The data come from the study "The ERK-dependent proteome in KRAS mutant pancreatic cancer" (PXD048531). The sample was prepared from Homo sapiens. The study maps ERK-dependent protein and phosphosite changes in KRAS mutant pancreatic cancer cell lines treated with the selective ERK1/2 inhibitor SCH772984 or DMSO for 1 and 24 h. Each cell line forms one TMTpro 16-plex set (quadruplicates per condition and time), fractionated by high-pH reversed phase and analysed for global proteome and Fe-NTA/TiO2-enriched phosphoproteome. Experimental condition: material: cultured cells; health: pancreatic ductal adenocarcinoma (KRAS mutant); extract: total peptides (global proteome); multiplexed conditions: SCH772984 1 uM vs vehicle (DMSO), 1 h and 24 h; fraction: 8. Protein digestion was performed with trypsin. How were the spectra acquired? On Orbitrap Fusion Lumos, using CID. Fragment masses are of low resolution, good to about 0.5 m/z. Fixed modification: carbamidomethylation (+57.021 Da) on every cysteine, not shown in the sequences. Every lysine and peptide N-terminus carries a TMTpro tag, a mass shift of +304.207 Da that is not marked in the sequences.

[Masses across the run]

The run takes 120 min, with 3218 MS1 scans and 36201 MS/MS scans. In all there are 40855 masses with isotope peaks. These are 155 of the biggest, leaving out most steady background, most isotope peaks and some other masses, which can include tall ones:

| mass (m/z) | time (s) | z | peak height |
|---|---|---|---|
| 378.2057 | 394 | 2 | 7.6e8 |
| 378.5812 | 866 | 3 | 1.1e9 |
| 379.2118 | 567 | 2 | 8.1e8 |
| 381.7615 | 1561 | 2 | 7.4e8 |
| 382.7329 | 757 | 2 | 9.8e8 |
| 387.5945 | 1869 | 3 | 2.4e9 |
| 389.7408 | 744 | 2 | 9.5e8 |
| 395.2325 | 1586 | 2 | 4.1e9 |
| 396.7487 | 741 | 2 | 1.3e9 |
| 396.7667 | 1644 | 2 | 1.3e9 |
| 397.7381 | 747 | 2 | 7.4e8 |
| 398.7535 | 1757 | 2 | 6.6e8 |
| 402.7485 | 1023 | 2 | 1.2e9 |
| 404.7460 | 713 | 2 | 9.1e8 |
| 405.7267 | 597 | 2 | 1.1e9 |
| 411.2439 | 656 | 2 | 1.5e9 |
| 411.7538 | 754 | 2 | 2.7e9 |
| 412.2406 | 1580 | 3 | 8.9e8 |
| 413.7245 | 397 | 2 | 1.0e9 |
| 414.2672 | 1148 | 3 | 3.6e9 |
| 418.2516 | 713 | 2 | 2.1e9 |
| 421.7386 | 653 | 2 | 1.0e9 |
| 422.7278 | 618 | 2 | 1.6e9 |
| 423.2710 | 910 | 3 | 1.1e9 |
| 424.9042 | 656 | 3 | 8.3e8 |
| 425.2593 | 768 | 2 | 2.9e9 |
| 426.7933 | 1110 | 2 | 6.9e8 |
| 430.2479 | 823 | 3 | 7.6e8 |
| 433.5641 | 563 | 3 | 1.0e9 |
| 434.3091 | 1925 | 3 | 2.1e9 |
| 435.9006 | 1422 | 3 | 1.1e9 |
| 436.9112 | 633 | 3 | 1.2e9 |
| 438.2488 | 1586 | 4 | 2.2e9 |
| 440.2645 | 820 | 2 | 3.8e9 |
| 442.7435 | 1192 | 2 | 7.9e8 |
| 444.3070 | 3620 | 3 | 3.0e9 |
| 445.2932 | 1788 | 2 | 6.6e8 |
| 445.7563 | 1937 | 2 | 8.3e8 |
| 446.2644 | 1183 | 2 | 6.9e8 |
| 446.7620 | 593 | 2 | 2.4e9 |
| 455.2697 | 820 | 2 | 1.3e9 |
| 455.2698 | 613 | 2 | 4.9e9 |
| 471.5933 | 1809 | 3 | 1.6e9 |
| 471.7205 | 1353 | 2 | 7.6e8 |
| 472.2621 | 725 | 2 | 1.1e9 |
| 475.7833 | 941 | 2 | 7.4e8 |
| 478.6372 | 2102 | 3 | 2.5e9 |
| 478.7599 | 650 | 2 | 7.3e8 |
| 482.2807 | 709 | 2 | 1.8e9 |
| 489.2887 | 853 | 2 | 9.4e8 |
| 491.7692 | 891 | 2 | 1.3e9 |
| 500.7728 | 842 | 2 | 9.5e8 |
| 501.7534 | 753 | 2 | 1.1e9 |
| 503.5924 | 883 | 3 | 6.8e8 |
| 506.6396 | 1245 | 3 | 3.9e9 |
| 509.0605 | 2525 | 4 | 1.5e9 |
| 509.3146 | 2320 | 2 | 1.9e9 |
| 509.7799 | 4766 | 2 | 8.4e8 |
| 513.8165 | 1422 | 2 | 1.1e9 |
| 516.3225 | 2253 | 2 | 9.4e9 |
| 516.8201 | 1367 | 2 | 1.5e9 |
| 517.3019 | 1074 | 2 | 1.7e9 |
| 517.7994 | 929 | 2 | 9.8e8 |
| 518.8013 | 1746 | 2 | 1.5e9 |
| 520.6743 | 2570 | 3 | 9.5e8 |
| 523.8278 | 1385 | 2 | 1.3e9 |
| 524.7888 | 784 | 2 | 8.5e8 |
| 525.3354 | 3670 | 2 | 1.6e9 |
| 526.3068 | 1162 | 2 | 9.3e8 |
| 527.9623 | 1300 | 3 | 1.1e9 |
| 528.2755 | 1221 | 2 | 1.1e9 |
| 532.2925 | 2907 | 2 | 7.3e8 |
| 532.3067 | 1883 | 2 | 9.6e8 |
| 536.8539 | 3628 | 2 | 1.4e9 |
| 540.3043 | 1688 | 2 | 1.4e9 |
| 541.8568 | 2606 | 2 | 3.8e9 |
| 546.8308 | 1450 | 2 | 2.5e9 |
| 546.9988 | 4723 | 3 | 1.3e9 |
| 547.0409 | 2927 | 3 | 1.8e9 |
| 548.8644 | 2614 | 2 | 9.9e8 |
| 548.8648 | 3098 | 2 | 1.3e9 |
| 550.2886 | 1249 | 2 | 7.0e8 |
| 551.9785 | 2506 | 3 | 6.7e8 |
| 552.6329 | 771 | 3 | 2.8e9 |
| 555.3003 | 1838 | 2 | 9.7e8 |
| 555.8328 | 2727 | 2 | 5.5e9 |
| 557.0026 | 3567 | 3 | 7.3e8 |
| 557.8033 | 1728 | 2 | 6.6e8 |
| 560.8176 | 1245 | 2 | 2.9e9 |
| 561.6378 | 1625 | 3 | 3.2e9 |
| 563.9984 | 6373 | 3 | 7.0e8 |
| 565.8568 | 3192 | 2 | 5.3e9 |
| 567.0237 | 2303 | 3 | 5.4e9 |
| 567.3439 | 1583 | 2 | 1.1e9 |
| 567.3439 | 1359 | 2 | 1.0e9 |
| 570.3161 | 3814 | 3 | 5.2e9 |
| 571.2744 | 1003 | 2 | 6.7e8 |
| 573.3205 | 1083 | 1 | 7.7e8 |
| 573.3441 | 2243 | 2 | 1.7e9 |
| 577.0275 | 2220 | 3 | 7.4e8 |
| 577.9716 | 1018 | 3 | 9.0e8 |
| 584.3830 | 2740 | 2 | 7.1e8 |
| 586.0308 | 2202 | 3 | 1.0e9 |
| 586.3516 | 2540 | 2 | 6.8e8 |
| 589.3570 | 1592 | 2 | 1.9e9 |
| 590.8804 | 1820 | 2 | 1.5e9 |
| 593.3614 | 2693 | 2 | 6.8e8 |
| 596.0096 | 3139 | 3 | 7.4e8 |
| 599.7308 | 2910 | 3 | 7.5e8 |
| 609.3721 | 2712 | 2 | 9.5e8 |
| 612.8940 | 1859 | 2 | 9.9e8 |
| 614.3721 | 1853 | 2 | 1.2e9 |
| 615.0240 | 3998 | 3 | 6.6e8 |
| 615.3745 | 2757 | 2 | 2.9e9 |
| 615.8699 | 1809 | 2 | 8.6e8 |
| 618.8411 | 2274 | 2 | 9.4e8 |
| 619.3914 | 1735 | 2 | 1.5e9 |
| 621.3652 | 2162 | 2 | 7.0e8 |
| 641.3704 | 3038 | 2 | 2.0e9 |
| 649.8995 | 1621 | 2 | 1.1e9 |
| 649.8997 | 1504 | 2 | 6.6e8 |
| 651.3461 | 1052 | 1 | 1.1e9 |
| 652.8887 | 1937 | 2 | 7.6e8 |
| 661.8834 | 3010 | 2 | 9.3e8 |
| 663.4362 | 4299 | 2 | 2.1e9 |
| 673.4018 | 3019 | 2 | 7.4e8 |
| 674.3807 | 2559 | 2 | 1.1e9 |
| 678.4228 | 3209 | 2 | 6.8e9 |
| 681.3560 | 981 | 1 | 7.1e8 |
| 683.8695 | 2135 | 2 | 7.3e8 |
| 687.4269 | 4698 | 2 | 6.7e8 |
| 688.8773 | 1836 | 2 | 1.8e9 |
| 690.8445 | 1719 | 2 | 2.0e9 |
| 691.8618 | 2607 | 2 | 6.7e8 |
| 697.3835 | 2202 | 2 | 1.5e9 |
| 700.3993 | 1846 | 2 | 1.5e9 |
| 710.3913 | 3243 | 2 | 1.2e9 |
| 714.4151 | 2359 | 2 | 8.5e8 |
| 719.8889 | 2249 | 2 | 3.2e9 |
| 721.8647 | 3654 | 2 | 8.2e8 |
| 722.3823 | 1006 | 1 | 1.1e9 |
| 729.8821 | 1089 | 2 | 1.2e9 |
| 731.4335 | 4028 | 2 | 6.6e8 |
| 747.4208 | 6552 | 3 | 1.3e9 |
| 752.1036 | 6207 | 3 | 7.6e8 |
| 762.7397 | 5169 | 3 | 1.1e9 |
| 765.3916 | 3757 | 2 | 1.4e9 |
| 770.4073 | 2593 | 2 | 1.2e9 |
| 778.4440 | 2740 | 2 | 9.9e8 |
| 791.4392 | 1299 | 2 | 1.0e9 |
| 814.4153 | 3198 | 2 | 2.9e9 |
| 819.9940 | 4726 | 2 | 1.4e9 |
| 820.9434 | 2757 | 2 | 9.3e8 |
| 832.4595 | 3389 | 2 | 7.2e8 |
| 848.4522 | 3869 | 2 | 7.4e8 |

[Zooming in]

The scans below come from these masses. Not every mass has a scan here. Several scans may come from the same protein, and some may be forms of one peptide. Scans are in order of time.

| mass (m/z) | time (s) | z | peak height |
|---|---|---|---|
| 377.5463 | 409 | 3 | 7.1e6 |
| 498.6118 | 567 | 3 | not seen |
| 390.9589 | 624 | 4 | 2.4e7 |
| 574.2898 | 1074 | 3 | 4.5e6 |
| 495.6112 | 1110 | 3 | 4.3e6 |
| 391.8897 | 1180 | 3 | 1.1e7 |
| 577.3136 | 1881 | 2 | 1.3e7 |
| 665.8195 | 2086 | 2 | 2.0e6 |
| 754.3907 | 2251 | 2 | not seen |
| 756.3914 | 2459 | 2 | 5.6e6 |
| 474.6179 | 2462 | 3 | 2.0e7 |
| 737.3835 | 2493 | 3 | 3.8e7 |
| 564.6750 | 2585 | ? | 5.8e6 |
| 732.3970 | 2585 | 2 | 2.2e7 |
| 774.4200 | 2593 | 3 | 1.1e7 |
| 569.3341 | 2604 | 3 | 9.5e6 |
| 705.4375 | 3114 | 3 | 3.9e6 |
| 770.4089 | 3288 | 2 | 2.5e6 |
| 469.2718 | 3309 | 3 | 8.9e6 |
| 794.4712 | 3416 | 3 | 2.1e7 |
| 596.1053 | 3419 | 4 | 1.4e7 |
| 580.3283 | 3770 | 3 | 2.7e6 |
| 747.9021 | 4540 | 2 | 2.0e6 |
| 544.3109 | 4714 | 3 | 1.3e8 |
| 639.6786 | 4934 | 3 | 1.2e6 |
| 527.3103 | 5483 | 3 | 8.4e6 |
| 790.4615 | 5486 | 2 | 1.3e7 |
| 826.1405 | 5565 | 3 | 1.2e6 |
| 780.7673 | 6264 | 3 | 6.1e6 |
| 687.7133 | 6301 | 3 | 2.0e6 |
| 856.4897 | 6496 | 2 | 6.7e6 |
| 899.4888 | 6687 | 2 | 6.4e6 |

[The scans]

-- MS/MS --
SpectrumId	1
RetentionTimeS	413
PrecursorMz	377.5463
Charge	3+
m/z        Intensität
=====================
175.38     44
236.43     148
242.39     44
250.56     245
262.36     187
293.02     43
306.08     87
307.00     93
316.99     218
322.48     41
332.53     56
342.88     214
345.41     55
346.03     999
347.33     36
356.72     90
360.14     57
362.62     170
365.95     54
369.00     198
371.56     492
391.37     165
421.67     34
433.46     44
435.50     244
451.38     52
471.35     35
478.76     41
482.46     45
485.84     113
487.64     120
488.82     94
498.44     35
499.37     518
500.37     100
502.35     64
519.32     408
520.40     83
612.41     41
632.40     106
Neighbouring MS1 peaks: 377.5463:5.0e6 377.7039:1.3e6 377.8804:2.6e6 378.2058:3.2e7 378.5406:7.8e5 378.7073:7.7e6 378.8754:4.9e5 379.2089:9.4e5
Marked peaks:
ion	m/z
y1	175.38
y2	262.36
y3	391.37
y4	519.32
y5	632.40
y5 2+	316.99
b2	499.37
b2 2+	250.56
b3	612.41
b3 2+	307.00
b5 2+	435.50
a2	471.35
b2 iso1	500.37
y4 iso1	520.40
Peptide matches:
- GHIQESR, probability 99%
From: RNA pseudouridylate synthase domain-containing protein 1 (RPUSD1, Q9UJJ7)

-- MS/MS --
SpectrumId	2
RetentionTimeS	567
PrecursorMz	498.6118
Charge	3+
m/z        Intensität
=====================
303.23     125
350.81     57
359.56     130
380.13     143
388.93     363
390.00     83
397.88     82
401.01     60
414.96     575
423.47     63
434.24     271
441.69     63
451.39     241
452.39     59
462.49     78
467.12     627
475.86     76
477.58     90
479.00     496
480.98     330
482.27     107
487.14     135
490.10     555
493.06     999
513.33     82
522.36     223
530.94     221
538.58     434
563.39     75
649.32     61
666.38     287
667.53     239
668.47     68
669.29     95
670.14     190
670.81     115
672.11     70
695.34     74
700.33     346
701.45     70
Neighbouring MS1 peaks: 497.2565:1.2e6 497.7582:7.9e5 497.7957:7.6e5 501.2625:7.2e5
Marked peaks:
ion	m/z
y1	451.39
y3	666.38
y4 2+	397.88
y6 2+	530.94
b1	434.24
b2	563.39
b3	700.33
b3 2+	350.81
b4 2+	414.96
b5 2+	479.00
b6 2+	522.36
y3-NH3	649.32
b6-H2O 2+	513.33
y1 iso1	452.39
b3 iso1	701.45
Peptide matches:
- EEHQQSK, probability 99%
From: Kinesin-like protein KIF14 (KIF14, Q15058)

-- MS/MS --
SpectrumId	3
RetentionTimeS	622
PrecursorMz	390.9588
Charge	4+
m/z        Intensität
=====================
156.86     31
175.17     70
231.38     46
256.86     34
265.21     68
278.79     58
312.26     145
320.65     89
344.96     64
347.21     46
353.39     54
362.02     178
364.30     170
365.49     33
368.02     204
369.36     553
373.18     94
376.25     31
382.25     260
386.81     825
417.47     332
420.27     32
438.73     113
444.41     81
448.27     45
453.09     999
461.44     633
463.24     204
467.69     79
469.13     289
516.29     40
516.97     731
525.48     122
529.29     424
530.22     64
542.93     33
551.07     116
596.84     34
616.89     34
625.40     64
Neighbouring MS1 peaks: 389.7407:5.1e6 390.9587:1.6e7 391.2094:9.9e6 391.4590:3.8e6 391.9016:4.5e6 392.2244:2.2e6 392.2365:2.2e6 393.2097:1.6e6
Marked peaks:
ion	m/z
y1	175.17
y2	312.26
y3	369.36
y4	529.29
y4 2+	265.21
y9 2+	551.07
b1	461.44
b1 2+	231.38
b3 2+	353.39
b4 2+	417.47
b5 2+	453.09
b6 2+	516.97
b7 2+	596.84
b8 2+	625.40
b9 3+	463.24
precursor-H2O 4+	386.81
y4 iso1	530.22
Peptide matches:
- RPFQAQCGHR, probability 99%
From: TNF receptor-associated factor 2 (TRAF2, Q12933)

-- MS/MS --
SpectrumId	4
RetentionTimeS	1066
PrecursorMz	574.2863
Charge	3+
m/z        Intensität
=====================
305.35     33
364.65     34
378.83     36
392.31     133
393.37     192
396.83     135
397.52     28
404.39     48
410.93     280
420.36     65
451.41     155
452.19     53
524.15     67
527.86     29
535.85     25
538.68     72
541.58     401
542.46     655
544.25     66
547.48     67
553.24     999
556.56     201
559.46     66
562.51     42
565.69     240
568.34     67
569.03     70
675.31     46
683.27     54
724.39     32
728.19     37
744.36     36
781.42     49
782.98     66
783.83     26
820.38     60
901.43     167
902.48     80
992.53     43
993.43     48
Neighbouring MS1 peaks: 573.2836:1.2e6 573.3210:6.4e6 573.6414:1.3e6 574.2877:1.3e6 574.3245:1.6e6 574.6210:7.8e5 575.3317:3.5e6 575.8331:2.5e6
Marked peaks:
ion	m/z
y6	675.31
y8	901.43
y8 2+	451.41
b1	392.31
b4	683.27
b5	820.38
b5 2+	410.93
b8 2+	559.46
b11 2+	724.39
y8 iso1	902.48
Peptide matches:
- SM(ox)SGHPEAAQMVR, probability 95%
From: Cytoskeleton-associated protein 5 (CKAP5, Q14008)

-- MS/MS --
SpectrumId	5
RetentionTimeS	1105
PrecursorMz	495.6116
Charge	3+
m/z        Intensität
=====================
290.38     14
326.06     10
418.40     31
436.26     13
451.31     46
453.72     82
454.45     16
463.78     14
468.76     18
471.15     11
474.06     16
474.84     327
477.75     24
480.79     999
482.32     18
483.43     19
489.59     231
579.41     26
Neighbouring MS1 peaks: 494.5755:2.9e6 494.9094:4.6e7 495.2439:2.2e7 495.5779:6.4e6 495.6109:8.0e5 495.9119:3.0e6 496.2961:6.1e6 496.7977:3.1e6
Marked peaks: -
Peptide matches: not identified

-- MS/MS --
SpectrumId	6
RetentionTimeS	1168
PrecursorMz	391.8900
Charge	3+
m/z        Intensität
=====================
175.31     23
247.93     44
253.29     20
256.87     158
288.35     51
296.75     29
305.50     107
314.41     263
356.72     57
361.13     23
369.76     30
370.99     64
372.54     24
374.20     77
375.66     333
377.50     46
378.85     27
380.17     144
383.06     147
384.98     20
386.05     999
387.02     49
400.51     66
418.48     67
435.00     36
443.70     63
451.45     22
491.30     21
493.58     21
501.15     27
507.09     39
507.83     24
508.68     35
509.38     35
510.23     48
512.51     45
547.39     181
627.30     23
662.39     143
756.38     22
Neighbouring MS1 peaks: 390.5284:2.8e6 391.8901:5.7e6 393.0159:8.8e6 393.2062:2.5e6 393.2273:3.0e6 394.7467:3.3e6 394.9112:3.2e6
Marked peaks:
ion	m/z
y1	175.31
y2	288.35
y3	375.66
y4	512.51
y4 2+	256.87
y5 2+	314.41
y6	756.38
y6 2+	378.85
b1	418.48
b2	547.39
b3	662.39
b4 2+	400.51
y5-H2O 2+	305.50
precursor-H2O 3+	386.05
Peptide matches:
- LEDHSIR, probability 65%
- IEDHSIR, probability 30%
Mass alone cannot separate the I and L versions.
From: Kinesin-like protein KIF14 (KIF14, Q15058) (or a close relative)

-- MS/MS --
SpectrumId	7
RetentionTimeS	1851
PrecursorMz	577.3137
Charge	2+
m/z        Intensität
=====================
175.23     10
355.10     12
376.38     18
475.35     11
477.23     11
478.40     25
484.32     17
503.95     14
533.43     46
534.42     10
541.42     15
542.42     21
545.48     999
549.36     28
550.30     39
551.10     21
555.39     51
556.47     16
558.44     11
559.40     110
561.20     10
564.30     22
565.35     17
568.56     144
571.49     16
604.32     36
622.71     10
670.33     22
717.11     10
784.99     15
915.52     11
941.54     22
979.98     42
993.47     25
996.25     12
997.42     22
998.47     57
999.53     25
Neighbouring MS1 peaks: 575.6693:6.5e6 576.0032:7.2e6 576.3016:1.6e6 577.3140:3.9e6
Marked peaks:
ion	m/z
y4	550.30
b3	604.32
y4-NH3	533.43
precursor-H2O 2+	568.56
y4-NH3 iso1	534.42
Peptide matches:
- AVELM(ox)DR, probability 90%
From: Cytoskeleton-associated protein 5 (CKAP5, Q14008)

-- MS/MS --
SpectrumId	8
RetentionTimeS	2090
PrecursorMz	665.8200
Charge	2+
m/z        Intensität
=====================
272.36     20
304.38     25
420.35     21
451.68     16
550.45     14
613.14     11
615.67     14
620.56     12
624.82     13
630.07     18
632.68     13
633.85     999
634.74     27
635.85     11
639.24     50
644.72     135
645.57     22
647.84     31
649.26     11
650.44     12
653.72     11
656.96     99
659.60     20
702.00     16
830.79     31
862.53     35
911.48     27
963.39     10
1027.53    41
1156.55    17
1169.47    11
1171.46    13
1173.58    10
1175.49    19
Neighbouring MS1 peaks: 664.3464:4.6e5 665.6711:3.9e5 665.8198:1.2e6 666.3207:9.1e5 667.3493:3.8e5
Marked peaks:
ion	m/z
y2	304.38
y7	911.48
b1	420.35
b6	1027.53
b7	1156.55
precursor-H2O 2+	656.96
Peptide matches:
- DMSM(ox)LEER, probability 60%
- DM(ox)SMLEER, probability 25%
Same sequence; the site is what is uncertain.
From: Cytoskeleton-associated protein 5 (CKAP5, Q14008)

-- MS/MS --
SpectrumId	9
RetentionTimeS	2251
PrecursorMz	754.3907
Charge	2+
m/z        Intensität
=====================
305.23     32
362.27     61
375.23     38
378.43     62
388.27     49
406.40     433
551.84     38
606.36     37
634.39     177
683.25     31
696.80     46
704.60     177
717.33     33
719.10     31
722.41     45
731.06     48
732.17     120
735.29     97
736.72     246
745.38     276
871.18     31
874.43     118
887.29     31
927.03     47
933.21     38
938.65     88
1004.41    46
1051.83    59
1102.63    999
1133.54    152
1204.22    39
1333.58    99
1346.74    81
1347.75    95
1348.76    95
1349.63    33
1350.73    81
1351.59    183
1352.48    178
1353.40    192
Marked peaks:
ion	m/z
y3	375.23
y8	874.43
y10	1102.63
y10 2+	551.84
b1	406.40
b3	634.39
b7	1004.41
b8	1133.54
b10	1333.58
b6-H2O	887.29
a1	378.43
a3	606.36
precursor-H2O 2+	745.38
Peptide matches:
- TPMPSSVEAER, probability 99%
From: Nuclear distribution protein nudE homolog 1 (NDE1, Q9NXR1)

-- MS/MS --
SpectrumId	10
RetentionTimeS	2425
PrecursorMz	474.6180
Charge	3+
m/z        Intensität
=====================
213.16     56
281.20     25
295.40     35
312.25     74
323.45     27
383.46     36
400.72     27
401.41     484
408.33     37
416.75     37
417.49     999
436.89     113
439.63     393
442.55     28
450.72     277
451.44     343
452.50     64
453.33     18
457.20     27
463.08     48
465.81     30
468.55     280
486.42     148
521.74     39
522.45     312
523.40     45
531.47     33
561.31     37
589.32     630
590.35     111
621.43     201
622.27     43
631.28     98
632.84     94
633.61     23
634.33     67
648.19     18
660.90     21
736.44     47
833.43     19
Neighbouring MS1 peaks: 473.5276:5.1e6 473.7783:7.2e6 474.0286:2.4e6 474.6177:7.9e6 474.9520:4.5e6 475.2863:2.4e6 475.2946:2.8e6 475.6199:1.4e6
Marked peaks:
ion	m/z
y1	451.44
y2	522.45
y3	621.43
y4	736.44
y5	833.43
y5 2+	417.49
b2	589.32
b2 2+	295.40
b4 2+	401.41
b5 2+	450.72
a2	561.31
y2 iso1	523.40
b2 iso1	590.35
y3 iso1	622.27
Peptide matches:
- FHPDVAK, probability 99%
From: Kinesin light chain 2 (KLC2, Q9H0B6)

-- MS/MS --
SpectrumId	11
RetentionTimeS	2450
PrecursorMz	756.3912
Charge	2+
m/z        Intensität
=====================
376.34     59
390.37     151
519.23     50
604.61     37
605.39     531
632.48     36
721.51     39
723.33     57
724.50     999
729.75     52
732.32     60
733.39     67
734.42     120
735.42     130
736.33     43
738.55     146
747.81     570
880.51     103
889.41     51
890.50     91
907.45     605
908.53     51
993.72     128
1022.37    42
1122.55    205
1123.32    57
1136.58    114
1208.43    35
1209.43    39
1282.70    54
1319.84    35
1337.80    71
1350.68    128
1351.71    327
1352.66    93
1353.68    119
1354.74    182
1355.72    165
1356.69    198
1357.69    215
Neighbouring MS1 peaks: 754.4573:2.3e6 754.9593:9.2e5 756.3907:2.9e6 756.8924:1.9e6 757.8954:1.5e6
Marked peaks:
ion	m/z
y4	519.23
y5	632.48
y7	907.45
y8	1022.37
y9	1136.58
b1	376.34
b3	605.39
b4	733.39
b5	880.51
b6	993.72
b7	1122.55
b8	1209.43
b9	1337.80
y7-H2O	889.41
y7-NH3	890.50
b9-H2O	1319.84
y3 or y6 2+	390.37
precursor-H2O 2+	747.81
y7 iso1	908.53
Peptide matches:
- ANDQFLESQR, probability 99%
From: Rab GTPase-binding effector protein 1 (RABEP1, Q15276)

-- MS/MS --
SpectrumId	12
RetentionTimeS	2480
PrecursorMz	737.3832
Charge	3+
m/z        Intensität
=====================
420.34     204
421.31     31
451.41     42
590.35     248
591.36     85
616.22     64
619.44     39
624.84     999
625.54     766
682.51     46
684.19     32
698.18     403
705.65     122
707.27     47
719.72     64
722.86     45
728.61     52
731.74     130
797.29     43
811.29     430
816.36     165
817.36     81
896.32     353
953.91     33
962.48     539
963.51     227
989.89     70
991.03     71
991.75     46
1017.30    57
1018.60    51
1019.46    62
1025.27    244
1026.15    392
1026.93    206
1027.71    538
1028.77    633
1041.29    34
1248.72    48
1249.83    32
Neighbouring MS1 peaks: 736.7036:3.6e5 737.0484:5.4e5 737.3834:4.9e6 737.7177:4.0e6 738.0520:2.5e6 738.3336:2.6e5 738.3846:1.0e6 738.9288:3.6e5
Marked peaks:
ion	m/z
y5	590.35
y7	816.36
y8	1248.72
y8 2+	624.84
y9 2+	682.51
y14 2+	896.32
b1	420.34
b4	619.44
b7	962.48
b8 2+	698.18
b10 2+	811.29
b14 2+	1018.60
precursor-H2O 3+	731.74
b1 iso1	421.31
y5 iso1	591.36
y7 iso1	817.36
b7 iso1	963.51
y8 iso1	1249.83
Peptide matches:
- DAGADLDKPEPTCGR, probability 99%
From: NF-kappa-B inhibitor beta (NFKBIB, Q15653)

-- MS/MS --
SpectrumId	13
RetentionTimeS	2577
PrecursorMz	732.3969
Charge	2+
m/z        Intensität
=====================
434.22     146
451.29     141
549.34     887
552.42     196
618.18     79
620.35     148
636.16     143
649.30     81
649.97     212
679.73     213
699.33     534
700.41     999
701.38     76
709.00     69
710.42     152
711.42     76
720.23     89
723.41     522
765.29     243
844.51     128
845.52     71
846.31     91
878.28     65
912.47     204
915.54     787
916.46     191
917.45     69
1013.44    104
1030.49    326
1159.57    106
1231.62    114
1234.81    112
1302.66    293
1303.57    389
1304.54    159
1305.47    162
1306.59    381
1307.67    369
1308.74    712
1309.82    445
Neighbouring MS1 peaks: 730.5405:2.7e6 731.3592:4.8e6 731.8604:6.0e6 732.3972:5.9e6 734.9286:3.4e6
Marked peaks:
ion	m/z
y1	451.29
y2	552.42
y3	699.33
y5	915.54
y6	1030.49
b1	434.22
b2	549.34
b3	636.16
b4	765.29
b5	912.47
b6	1013.44
b3-H2O	618.18
precursor-H2O 2+	723.41
y5 iso1	916.46
Peptide matches:
- EDSEFTK, probability 99%
From: Remodeling and spacing factor 1 (RSF1, Q96T23)

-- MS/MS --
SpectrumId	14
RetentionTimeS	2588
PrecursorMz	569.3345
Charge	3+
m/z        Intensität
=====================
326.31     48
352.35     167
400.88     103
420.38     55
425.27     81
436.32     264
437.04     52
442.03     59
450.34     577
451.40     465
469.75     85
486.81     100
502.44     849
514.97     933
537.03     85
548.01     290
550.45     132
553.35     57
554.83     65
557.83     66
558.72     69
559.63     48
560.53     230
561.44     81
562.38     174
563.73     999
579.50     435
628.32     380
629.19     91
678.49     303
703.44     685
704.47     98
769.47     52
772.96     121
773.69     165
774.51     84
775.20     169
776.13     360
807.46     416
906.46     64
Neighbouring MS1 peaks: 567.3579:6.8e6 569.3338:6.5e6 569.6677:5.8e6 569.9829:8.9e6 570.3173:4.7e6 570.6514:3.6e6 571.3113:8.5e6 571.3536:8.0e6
Marked peaks:
ion	m/z
y1	451.40
y2	579.50
y3	678.49
y4	807.46
y5	906.46
y6 2+	502.44
b3	703.44
b3 2+	352.35
b4 2+	400.88
b5 2+	450.34
b6 2+	514.97
b8 2+ or y8 2+	628.32
precursor-H2O 3+	563.73
b3 iso1	704.47
Peptide matches:
- FNHPVEVQK, probability 99%
From: Kinesin-like protein KIF14 (KIF14, Q15058)

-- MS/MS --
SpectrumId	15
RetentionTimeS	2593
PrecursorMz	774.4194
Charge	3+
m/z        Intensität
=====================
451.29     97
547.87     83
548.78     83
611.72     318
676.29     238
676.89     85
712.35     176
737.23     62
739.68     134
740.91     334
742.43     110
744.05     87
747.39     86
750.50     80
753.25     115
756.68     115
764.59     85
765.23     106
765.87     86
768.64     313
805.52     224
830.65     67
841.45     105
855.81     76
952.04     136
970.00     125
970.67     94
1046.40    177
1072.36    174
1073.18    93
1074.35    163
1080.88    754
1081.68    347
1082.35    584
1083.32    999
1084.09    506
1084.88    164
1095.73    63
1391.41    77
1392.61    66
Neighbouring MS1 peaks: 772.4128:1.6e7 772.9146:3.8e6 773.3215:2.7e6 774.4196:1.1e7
Marked peaks:
ion	m/z
y1	451.29
y3	712.35
y4	841.45
y5	970.67
y8 2+	830.65
b4 2+	547.87
b5 2+	611.72
b6 2+	676.29
b7 2+	740.91
b8 2+	805.52
b9 2+	855.81
precursor-H2O 3+	768.64
Peptide matches:
- DEIKQEEETCK, probability 99%
From: Remodeling and spacing factor 1 (RSF1, Q96T23)

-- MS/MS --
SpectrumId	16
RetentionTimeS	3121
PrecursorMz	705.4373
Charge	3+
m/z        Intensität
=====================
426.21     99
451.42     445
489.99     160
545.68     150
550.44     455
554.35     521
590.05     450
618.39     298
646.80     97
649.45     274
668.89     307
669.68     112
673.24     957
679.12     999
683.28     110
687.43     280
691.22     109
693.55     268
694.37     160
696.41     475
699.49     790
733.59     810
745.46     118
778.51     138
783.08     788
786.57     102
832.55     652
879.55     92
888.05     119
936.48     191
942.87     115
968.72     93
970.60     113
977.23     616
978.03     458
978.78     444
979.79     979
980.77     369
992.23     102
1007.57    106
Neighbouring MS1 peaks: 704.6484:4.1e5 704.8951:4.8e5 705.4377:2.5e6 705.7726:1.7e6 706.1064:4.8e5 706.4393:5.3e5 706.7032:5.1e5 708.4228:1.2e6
Marked peaks: -
Peptide matches: no reliable match

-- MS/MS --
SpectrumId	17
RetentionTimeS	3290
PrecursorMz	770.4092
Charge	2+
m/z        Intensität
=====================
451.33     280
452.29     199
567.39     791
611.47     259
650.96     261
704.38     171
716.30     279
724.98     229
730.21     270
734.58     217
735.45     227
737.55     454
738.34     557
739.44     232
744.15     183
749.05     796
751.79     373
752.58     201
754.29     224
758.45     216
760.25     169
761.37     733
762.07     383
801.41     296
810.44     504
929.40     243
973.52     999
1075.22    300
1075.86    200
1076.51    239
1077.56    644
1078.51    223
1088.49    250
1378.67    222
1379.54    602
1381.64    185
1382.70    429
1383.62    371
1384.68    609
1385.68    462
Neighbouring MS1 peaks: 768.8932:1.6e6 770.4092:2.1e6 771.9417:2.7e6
Marked peaks:
ion	m/z
y1	451.33
y2	611.47
y3	739.44
y4	810.44
y5	973.52
y6	1088.49
b1	452.29
b2	567.39
b4	801.41
b5	929.40
precursor-H2O 2+	761.37
Peptide matches:
- FDYAQCK, probability 99%
From: F-box only protein 38 (FBXO38, Q6PIJ6)

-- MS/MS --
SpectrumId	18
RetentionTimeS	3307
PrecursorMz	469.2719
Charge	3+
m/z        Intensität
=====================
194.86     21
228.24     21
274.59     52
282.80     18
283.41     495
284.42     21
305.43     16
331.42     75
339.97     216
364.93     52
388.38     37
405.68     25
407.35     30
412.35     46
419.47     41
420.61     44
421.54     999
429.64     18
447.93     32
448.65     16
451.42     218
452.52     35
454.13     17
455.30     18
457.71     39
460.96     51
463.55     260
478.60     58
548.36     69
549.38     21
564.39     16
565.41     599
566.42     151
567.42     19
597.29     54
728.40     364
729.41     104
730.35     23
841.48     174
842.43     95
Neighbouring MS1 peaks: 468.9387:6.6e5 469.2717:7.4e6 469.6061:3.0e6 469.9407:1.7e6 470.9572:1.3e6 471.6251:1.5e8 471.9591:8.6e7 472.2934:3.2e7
Marked peaks: -
Peptide matches: no reliable match

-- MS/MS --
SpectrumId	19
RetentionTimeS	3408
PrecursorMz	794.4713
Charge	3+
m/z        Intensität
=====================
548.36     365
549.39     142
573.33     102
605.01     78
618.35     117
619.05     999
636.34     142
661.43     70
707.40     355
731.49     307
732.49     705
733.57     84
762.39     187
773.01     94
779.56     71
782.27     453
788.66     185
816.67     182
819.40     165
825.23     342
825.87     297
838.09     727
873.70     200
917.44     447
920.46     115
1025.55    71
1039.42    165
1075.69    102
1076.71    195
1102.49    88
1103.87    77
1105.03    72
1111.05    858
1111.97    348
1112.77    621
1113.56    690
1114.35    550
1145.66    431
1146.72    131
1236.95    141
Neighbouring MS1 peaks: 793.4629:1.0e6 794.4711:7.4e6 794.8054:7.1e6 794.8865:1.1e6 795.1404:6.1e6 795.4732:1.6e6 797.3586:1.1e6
Marked peaks:
ion	m/z
y2	548.36
y4	732.49
y5	819.40
y6	920.46
y8	1145.66
y8 2+	573.33
y10 2+	838.09
y11 2+	873.70
b3	636.34
b4	707.40
b6 2+	619.05
b8 2+	731.49
b9 2+	782.27
b10 2+	825.87
b9-H2O 2+	773.01
b10-H2O 2+	816.67
b3-H2O or y3-NH3	618.35
b12 2+ or y12 2+	917.44
precursor-H2O 3+	788.66
y4 iso1	733.57
y8 iso1	1146.72
Peptide matches:
- PFSAPKPQTSPSPK, probability 99%
From: Adenylyl cyclase-associated protein 1 (CAP1, Q01518)

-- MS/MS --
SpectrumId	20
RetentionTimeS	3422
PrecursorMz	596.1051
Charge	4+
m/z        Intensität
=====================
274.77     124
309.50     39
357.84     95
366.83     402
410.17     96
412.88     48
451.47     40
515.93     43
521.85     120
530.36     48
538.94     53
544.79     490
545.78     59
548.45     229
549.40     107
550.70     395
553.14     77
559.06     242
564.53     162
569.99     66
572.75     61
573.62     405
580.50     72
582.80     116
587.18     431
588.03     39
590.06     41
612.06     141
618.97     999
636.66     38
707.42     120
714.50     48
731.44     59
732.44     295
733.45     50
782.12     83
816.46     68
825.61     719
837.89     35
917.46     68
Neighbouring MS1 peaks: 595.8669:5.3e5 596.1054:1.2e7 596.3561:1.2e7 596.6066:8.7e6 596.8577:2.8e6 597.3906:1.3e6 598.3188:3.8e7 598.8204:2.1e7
Same neutral mass as scan 19, in a different charge state and at about the same time. Recurring here: scan 19's b6 2+, b8 2+, b9 2+, b10 2+, y2, y4, y8 2+ and y10 2+.
Marked peaks:
ion	m/z
y1	451.47
y2	548.45
y2 2+	274.77
y4	732.44
y4 2+	366.83
y5 2+	410.17
y8 2+	573.62
y10 2+	837.89
y10 3+	559.06
y11 3+	582.80
y12 3+	612.06
b4	707.42
b6 2+	618.97
b8 2+	731.44
b9 2+	782.12
b10 2+	825.61
y2-H2O	530.36
y4-H2O	714.50
y8-H2O 2+	564.53
b10-H2O 2+	816.46
y4 iso1	733.45
Peptide matches:
- PFSAPKPQTSPSPK, probability 99%
From: Adenylyl cyclase-associated protein 1 (CAP1, Q01518)

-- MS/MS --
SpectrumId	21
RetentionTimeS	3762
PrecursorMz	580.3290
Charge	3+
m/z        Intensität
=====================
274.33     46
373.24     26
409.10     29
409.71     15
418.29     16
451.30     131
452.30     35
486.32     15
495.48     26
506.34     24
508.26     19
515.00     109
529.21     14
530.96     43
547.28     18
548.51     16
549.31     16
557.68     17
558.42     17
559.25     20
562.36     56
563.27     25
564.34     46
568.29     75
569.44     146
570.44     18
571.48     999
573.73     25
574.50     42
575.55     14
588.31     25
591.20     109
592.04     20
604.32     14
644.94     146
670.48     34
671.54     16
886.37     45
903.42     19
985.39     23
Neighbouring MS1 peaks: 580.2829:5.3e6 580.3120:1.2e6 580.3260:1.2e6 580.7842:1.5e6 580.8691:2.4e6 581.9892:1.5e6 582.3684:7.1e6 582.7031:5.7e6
Marked peaks:
ion	m/z
y1	451.30
y2	564.34
b6 2+	495.48
b7 2+	530.96
b9 2+	644.94
precursor-H2O 3+	574.50
y1 iso1	452.30
Peptide matches:
- ELPETDADLK, probability 90%
From: Putative histone PARylation factor 1-like (A8MVJ9) (or a close relative)

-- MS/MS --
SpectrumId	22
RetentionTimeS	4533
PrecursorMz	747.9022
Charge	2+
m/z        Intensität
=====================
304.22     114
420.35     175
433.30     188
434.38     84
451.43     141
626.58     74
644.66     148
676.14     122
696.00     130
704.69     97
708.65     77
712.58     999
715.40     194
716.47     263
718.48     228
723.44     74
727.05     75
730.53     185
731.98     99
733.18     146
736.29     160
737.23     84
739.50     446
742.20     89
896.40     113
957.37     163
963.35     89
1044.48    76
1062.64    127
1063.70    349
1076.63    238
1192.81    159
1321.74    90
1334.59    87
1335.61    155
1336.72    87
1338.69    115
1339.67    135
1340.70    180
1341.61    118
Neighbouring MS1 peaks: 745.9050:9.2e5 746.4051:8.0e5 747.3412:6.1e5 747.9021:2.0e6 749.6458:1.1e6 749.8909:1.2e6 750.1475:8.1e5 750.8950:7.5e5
Marked peaks:
ion	m/z
y2	304.22
y3	433.30
b1	420.35
b7	1062.64
b7-H2O	1044.48
Peptide matches:
- DISTILDEER, probability 90%
From: Remodeling and spacing factor 1 (RSF1, Q96T23)

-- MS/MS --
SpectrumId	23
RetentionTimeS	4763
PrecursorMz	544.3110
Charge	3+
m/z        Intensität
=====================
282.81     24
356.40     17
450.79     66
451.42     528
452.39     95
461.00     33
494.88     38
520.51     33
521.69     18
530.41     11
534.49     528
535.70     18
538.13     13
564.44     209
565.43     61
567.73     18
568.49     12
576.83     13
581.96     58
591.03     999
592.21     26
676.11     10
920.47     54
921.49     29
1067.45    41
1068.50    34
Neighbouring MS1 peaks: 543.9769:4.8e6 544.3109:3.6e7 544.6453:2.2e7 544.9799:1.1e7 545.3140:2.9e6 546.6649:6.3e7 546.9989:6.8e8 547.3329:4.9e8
Marked peaks:
ion	m/z
y1	451.42
y2	564.44
y2 2+	282.81
b5	920.47
b5 2+	461.00
b6	1067.45
b6 2+	534.49
b7 2+	591.03
b7-H2O 2+	581.96
y1 iso1	452.39
y2 iso1	565.43
b5 iso1	921.49
b6 iso1	1068.50
Peptide matches:
- ELEEDFIK, probability 75%
From: Coactosin-like protein (COTL1, Q14019), if the peptide is right

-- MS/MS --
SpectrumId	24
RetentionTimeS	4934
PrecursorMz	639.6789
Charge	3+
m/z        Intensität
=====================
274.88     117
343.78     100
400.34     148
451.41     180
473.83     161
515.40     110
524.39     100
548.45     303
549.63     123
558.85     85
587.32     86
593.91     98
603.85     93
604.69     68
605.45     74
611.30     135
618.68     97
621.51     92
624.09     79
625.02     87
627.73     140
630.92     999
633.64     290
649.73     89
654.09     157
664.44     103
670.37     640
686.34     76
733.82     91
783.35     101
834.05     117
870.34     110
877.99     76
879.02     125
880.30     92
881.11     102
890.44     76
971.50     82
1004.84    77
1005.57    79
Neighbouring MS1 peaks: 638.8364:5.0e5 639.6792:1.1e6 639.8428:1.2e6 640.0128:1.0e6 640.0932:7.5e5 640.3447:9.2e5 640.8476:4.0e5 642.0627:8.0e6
Marked peaks:
ion	m/z
y1	451.41
y2	611.30
y4	783.35
y5	870.34
y6	971.50
b3	686.34
b3 2+	343.78
b4 2+	400.34
b5 2+	473.83
b6 2+	524.39
b9 2+	654.09
b10 2+	733.82
b6-H2O 2+	515.40
b7-H2O 2+	558.85
b8-H2O 2+	587.32
precursor-H2O 3+	633.64
Peptide matches:
- LMHLFTSGDCK, probability 99%
From: Gem-associated protein 6 (GEMIN6, Q8WXD5)

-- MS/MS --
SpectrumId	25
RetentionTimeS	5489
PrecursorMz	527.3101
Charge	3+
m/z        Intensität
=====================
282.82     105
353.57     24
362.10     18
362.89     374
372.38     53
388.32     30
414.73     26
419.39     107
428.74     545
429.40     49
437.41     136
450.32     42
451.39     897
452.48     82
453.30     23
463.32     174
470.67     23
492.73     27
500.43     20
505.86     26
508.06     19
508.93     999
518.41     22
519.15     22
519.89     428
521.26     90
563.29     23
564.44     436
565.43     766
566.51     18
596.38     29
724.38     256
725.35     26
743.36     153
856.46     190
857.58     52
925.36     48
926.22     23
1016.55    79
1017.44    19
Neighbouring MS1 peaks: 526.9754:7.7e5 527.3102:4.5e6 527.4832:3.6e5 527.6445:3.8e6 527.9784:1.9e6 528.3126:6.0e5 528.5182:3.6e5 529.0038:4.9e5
Marked peaks:
ion	m/z
y1	451.39
y2	564.44
y2 2+	282.82
y3	724.38
y3 2+	362.89
y4 2+	419.39
y5 2+	492.73
b2	596.38
b3	743.36
b4	856.46
b4 2+	428.74
b5	1016.55
b5 2+	508.93
b6 2+	565.43
precursor-H2O 3+	521.26
y1 iso1	452.48
b4 iso1	857.58
b5 iso1	1017.44
Peptide matches:
- YQFLCLK, probability 99%
From: Tubulin-specific chaperone E (TBCE, Q15813)

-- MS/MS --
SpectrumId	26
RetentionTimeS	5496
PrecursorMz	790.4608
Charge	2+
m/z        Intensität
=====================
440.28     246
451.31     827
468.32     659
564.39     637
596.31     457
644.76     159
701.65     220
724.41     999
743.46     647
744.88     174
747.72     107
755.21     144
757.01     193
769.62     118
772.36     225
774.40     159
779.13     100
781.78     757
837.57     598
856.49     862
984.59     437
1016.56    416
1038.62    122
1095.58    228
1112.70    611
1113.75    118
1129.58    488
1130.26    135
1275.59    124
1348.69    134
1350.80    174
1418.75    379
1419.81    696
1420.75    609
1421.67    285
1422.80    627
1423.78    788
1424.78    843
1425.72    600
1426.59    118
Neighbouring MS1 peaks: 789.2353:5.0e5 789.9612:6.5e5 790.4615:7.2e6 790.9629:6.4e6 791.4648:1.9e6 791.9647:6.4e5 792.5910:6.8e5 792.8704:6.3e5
The same neutral mass as scan 25, at another charge and at about the same time. Shared peaks include that scan's b2, b3, b4, b5, y1, y2 and y3.
Marked peaks:
ion	m/z
y1	451.31
y2	564.39
y3	724.41
y4	837.57
y5	984.59
y6	1112.70
b1	468.32
b2	596.31
b3	743.46
b4	856.49
b5	1016.56
b6	1129.58
y6-NH3	1095.58
a1	440.28
precursor-H2O 2+	781.78
y6 iso1	1113.75
Peptide matches:
- YQFLCLK, probability 99%
From: Tubulin-specific chaperone E (TBCE, Q15813)

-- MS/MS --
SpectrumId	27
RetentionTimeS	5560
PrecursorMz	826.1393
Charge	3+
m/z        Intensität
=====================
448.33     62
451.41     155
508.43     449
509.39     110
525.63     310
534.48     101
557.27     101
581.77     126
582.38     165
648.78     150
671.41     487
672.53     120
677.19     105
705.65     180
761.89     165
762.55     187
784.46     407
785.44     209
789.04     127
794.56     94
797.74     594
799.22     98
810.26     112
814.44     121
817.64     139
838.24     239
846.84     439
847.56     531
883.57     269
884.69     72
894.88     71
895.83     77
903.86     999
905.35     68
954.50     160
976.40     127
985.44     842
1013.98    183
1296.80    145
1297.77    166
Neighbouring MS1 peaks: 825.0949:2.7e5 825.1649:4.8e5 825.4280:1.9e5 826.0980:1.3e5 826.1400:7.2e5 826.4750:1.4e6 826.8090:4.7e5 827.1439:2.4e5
Marked peaks:
ion	m/z
y1	451.41
y2	508.43
y3	671.41
y4	784.46
y5	883.57
y6	954.50
y9	1296.80
b2	557.27
b6 2+	448.33
b12 2+	761.89
b13 2+	797.74
b14 2+	846.84
b15 2+	903.86
b16 2+	985.44
b17 2+	1013.98
b9-H2O 2+	581.77
b8 2+ or y7 2+	534.48
y9 2+ or b10 2+	648.78
y10 2+ or b11 2+	705.65
y2 iso1	509.39
y3 iso1	672.53
y4 iso1	785.44
y5 iso1	884.69
Peptide matches:
- DHPAVAATLN(deam)NLAVLYGK, probability 50%
- DHPAVAATLNN(deam)LAVLYGK, probability 45%
Same sequence; the site is what is uncertain.
From: Kinesin light chain 2 (KLC2, Q9H0B6) (or a close relative)

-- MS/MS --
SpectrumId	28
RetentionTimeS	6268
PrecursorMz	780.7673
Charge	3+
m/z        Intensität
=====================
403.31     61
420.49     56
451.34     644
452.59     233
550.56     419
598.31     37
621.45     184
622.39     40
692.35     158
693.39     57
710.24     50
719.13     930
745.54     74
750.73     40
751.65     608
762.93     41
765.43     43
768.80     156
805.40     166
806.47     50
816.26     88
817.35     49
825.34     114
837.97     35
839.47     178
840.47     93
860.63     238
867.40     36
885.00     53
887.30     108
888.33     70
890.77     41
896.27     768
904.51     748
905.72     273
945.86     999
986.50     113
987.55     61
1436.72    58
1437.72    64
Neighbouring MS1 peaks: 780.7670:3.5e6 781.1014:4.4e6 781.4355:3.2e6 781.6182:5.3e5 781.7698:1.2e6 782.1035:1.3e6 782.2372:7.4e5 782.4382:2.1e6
Marked peaks:
ion	m/z
y1	451.34
y2	550.56
y3	621.45
y5	839.47
y5 2+	420.49
y11	1436.72
y11 2+	719.13
y12 2+	768.80
b4	805.40
b5	904.51
b11 2+	751.65
b13 2+	860.63
b14 2+	896.27
b15 2+	945.86
b3 or y4	692.35
y13 2+ or b12 2+	825.34
y3 iso1	622.39
b4 iso1	806.47
y5 iso1	840.47
y11 iso1	1437.72
Peptide matches:
- NCIIVPN(deam)GDNVFAAVK, probability 70%
- NCIIVPNGDN(deam)VFAAVK, probability 15%
Same sequence; the site is what is uncertain.
From: Putative histone PARylation factor 1-like (A8MVJ9) (or a close relative)

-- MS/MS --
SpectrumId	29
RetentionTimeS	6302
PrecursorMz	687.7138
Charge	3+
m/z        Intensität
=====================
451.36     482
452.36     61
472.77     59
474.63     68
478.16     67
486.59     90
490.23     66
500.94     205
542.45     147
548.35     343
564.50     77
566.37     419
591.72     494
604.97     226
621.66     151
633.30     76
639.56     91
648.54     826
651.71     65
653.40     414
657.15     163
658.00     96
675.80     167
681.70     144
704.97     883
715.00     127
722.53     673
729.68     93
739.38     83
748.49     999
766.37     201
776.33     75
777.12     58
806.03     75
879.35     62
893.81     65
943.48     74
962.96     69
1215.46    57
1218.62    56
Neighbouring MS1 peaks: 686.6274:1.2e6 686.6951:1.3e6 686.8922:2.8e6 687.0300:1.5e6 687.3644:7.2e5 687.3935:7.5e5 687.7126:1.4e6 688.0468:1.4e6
Marked peaks:
ion	m/z
y1	451.36
y2	566.37
y3	653.40
y4	766.37
b6 2+	542.45
b7 2+	591.72
b8 2+	648.54
b9 2+	704.97
b10 2+	748.49
b8-H2O 2+	639.56
b10-H2O 2+	739.38
precursor-H2O 3+	681.70
y1 iso1	452.36
Peptide matches:
- EYEEVEVLLSDK, probability 99%
From: ER degradation-enhancing alpha-mannosidase-like protein 3 (EDEM3, Q9BZQ6)

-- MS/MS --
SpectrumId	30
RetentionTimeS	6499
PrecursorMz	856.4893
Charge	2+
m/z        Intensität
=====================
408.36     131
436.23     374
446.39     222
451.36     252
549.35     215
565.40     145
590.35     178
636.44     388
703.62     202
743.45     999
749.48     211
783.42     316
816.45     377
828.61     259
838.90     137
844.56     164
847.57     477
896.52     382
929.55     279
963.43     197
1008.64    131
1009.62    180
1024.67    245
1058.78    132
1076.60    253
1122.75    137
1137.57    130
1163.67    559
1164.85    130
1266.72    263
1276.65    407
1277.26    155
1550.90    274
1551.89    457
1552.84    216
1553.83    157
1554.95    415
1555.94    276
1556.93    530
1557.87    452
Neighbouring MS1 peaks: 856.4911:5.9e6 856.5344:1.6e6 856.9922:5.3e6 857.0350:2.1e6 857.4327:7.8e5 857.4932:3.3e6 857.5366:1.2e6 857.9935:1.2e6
Marked peaks:
ion	m/z
y4	446.39
y7	816.45
y8	963.43
y9	1076.60
y10	1163.67
y11	1276.65
b1	436.23
b2	549.35
b3	636.44
b4	749.48
b5	896.52
b6	1024.67
b7	1137.57
b8	1266.72
a1	408.36
precursor-H2O 2+	847.57
y10 iso1	1164.85
Peptide matches:
- MISLFQIESLAR, probability 99%
From: Cytoskeleton-associated protein 5 (CKAP5, Q14008)

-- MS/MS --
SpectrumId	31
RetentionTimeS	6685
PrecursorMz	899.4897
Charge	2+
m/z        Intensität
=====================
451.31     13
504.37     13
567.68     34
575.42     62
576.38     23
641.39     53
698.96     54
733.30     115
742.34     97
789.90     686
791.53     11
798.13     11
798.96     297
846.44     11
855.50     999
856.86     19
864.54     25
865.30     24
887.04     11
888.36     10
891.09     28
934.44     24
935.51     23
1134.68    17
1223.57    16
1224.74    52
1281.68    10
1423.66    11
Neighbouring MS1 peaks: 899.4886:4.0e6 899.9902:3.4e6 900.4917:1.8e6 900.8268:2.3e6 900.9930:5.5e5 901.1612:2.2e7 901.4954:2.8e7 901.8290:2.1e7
Marked peaks:
ion	m/z
y8	864.54
b3	504.37
b4	575.42
b7	934.44
y8-H2O	846.44
b4 iso1	576.38
Peptide matches:
- AGAAPYVQAFDSLLA, probability 60%
From: Adenylyl cyclase-associated protein 1 (CAP1, Q01518), if the peptide is right

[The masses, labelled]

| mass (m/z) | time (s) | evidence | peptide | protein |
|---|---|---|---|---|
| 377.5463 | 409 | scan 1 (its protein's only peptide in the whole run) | GHIQESR | RPUSD1 (rests on one peptide) |
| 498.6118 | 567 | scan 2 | EEHQQSK | KIF14 |
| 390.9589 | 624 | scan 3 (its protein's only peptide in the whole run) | RPFQAQCGHR | TRAF2 (rests on one peptide) |
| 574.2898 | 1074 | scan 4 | SM(ox)SGHPEAAQMVR | CKAP5 |
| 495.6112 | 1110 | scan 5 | no label | - |
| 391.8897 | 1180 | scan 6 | LEDHSIR (I or L uncertain) | KIF14 (or a close relative) |
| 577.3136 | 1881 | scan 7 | AVELM(ox)DR | CKAP5 |
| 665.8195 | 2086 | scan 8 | DMSM(ox)LEER (site uncertain) | CKAP5 |
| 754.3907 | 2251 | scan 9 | TPMPSSVEAER | NDE1 |
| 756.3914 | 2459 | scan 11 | ANDQFLESQR | RABEP1 |
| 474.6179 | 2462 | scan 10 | FHPDVAK | KLC2 |
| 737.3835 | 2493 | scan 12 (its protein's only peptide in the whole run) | DAGADLDKPEPTCGR | NFKBIB (rests on one peptide) |
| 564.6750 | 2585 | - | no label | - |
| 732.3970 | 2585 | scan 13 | EDSEFTK | RSF1 |
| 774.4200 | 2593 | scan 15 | DEIKQEEETCK | RSF1 |
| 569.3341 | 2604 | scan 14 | FNHPVEVQK | KIF14 |
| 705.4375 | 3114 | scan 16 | no label | - |
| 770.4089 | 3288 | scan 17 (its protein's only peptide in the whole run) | FDYAQCK | FBXO38 (rests on one peptide) |
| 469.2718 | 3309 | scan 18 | no label | - |
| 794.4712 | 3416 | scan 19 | PFSAPKPQTSPSPK | CAP1 |
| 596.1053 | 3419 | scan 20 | PFSAPKPQTSPSPK | CAP1 |
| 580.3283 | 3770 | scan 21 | ELPETDADLK | Putative histone PARylation factor 1-like (A8MVJ9) (or a close relative) |
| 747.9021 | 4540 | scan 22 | DISTILDEER | RSF1 |
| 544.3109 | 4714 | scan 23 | ELEEDFIK (uncertain) | COTL1, if the peptide is right |
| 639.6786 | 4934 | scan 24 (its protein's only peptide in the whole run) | LMHLFTSGDCK | GEMIN6 (rests on one peptide) |
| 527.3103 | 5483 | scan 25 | YQFLCLK | TBCE |
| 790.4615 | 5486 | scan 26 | YQFLCLK | TBCE |
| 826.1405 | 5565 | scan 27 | DHPAVAATLN(deam)NLAVLYGK (site uncertain) | KLC2 (or a close relative) |
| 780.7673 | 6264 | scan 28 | NCIIVPN(deam)GDNVFAAVK (site uncertain) | Putative histone PARylation factor 1-like (A8MVJ9) (or a close relative) |
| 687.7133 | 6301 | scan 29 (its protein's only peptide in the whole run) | EYEEVEVLLSDK | EDEM3 (rests on one peptide) |
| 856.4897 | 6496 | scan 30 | MISLFQIESLAR | CKAP5 |
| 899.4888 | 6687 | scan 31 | AGAAPYVQAFDSLLA (uncertain) | CAP1, if the peptide is right |

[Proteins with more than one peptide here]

- Scans 2, 6 and 14: 3 peptides of Kinesin-like protein KIF14 (KIF14, Q15058). These scans cover residues 898-906, 1040-1046 and 1603-1609 of its 1648 residues. 1 of the peptides could also come from a close relative.
- Scans 4, 7, 8 and 30: 4 peptides of Cytoskeleton-associated protein 5 (CKAP5, Q14008). These scans cover residues 626-632, 1412-1419, 1469-1481 and 1621-1632 of its 2032 residues.
- Scans 10 and 27: 2 peptides of Kinesin light chain 2 (KLC2, Q9H0B6). These scans cover residues 277-294 and 319-325 of its 622 residues. 1 of the peptides could also come from a close relative.
- Scans 13, 15 and 22: 3 peptides of Remodeling and spacing factor 1 (RSF1, Q96T23). These scans cover residues 416-426, 671-677 and 1062-1071 of its 1441 residues.
- Scans 21 and 28: 2 peptides of Putative histone PARylation factor 1-like (A8MVJ9). These scans cover residues 152-167 and 241-250 of its 347 residues. Each could also come from a close relative.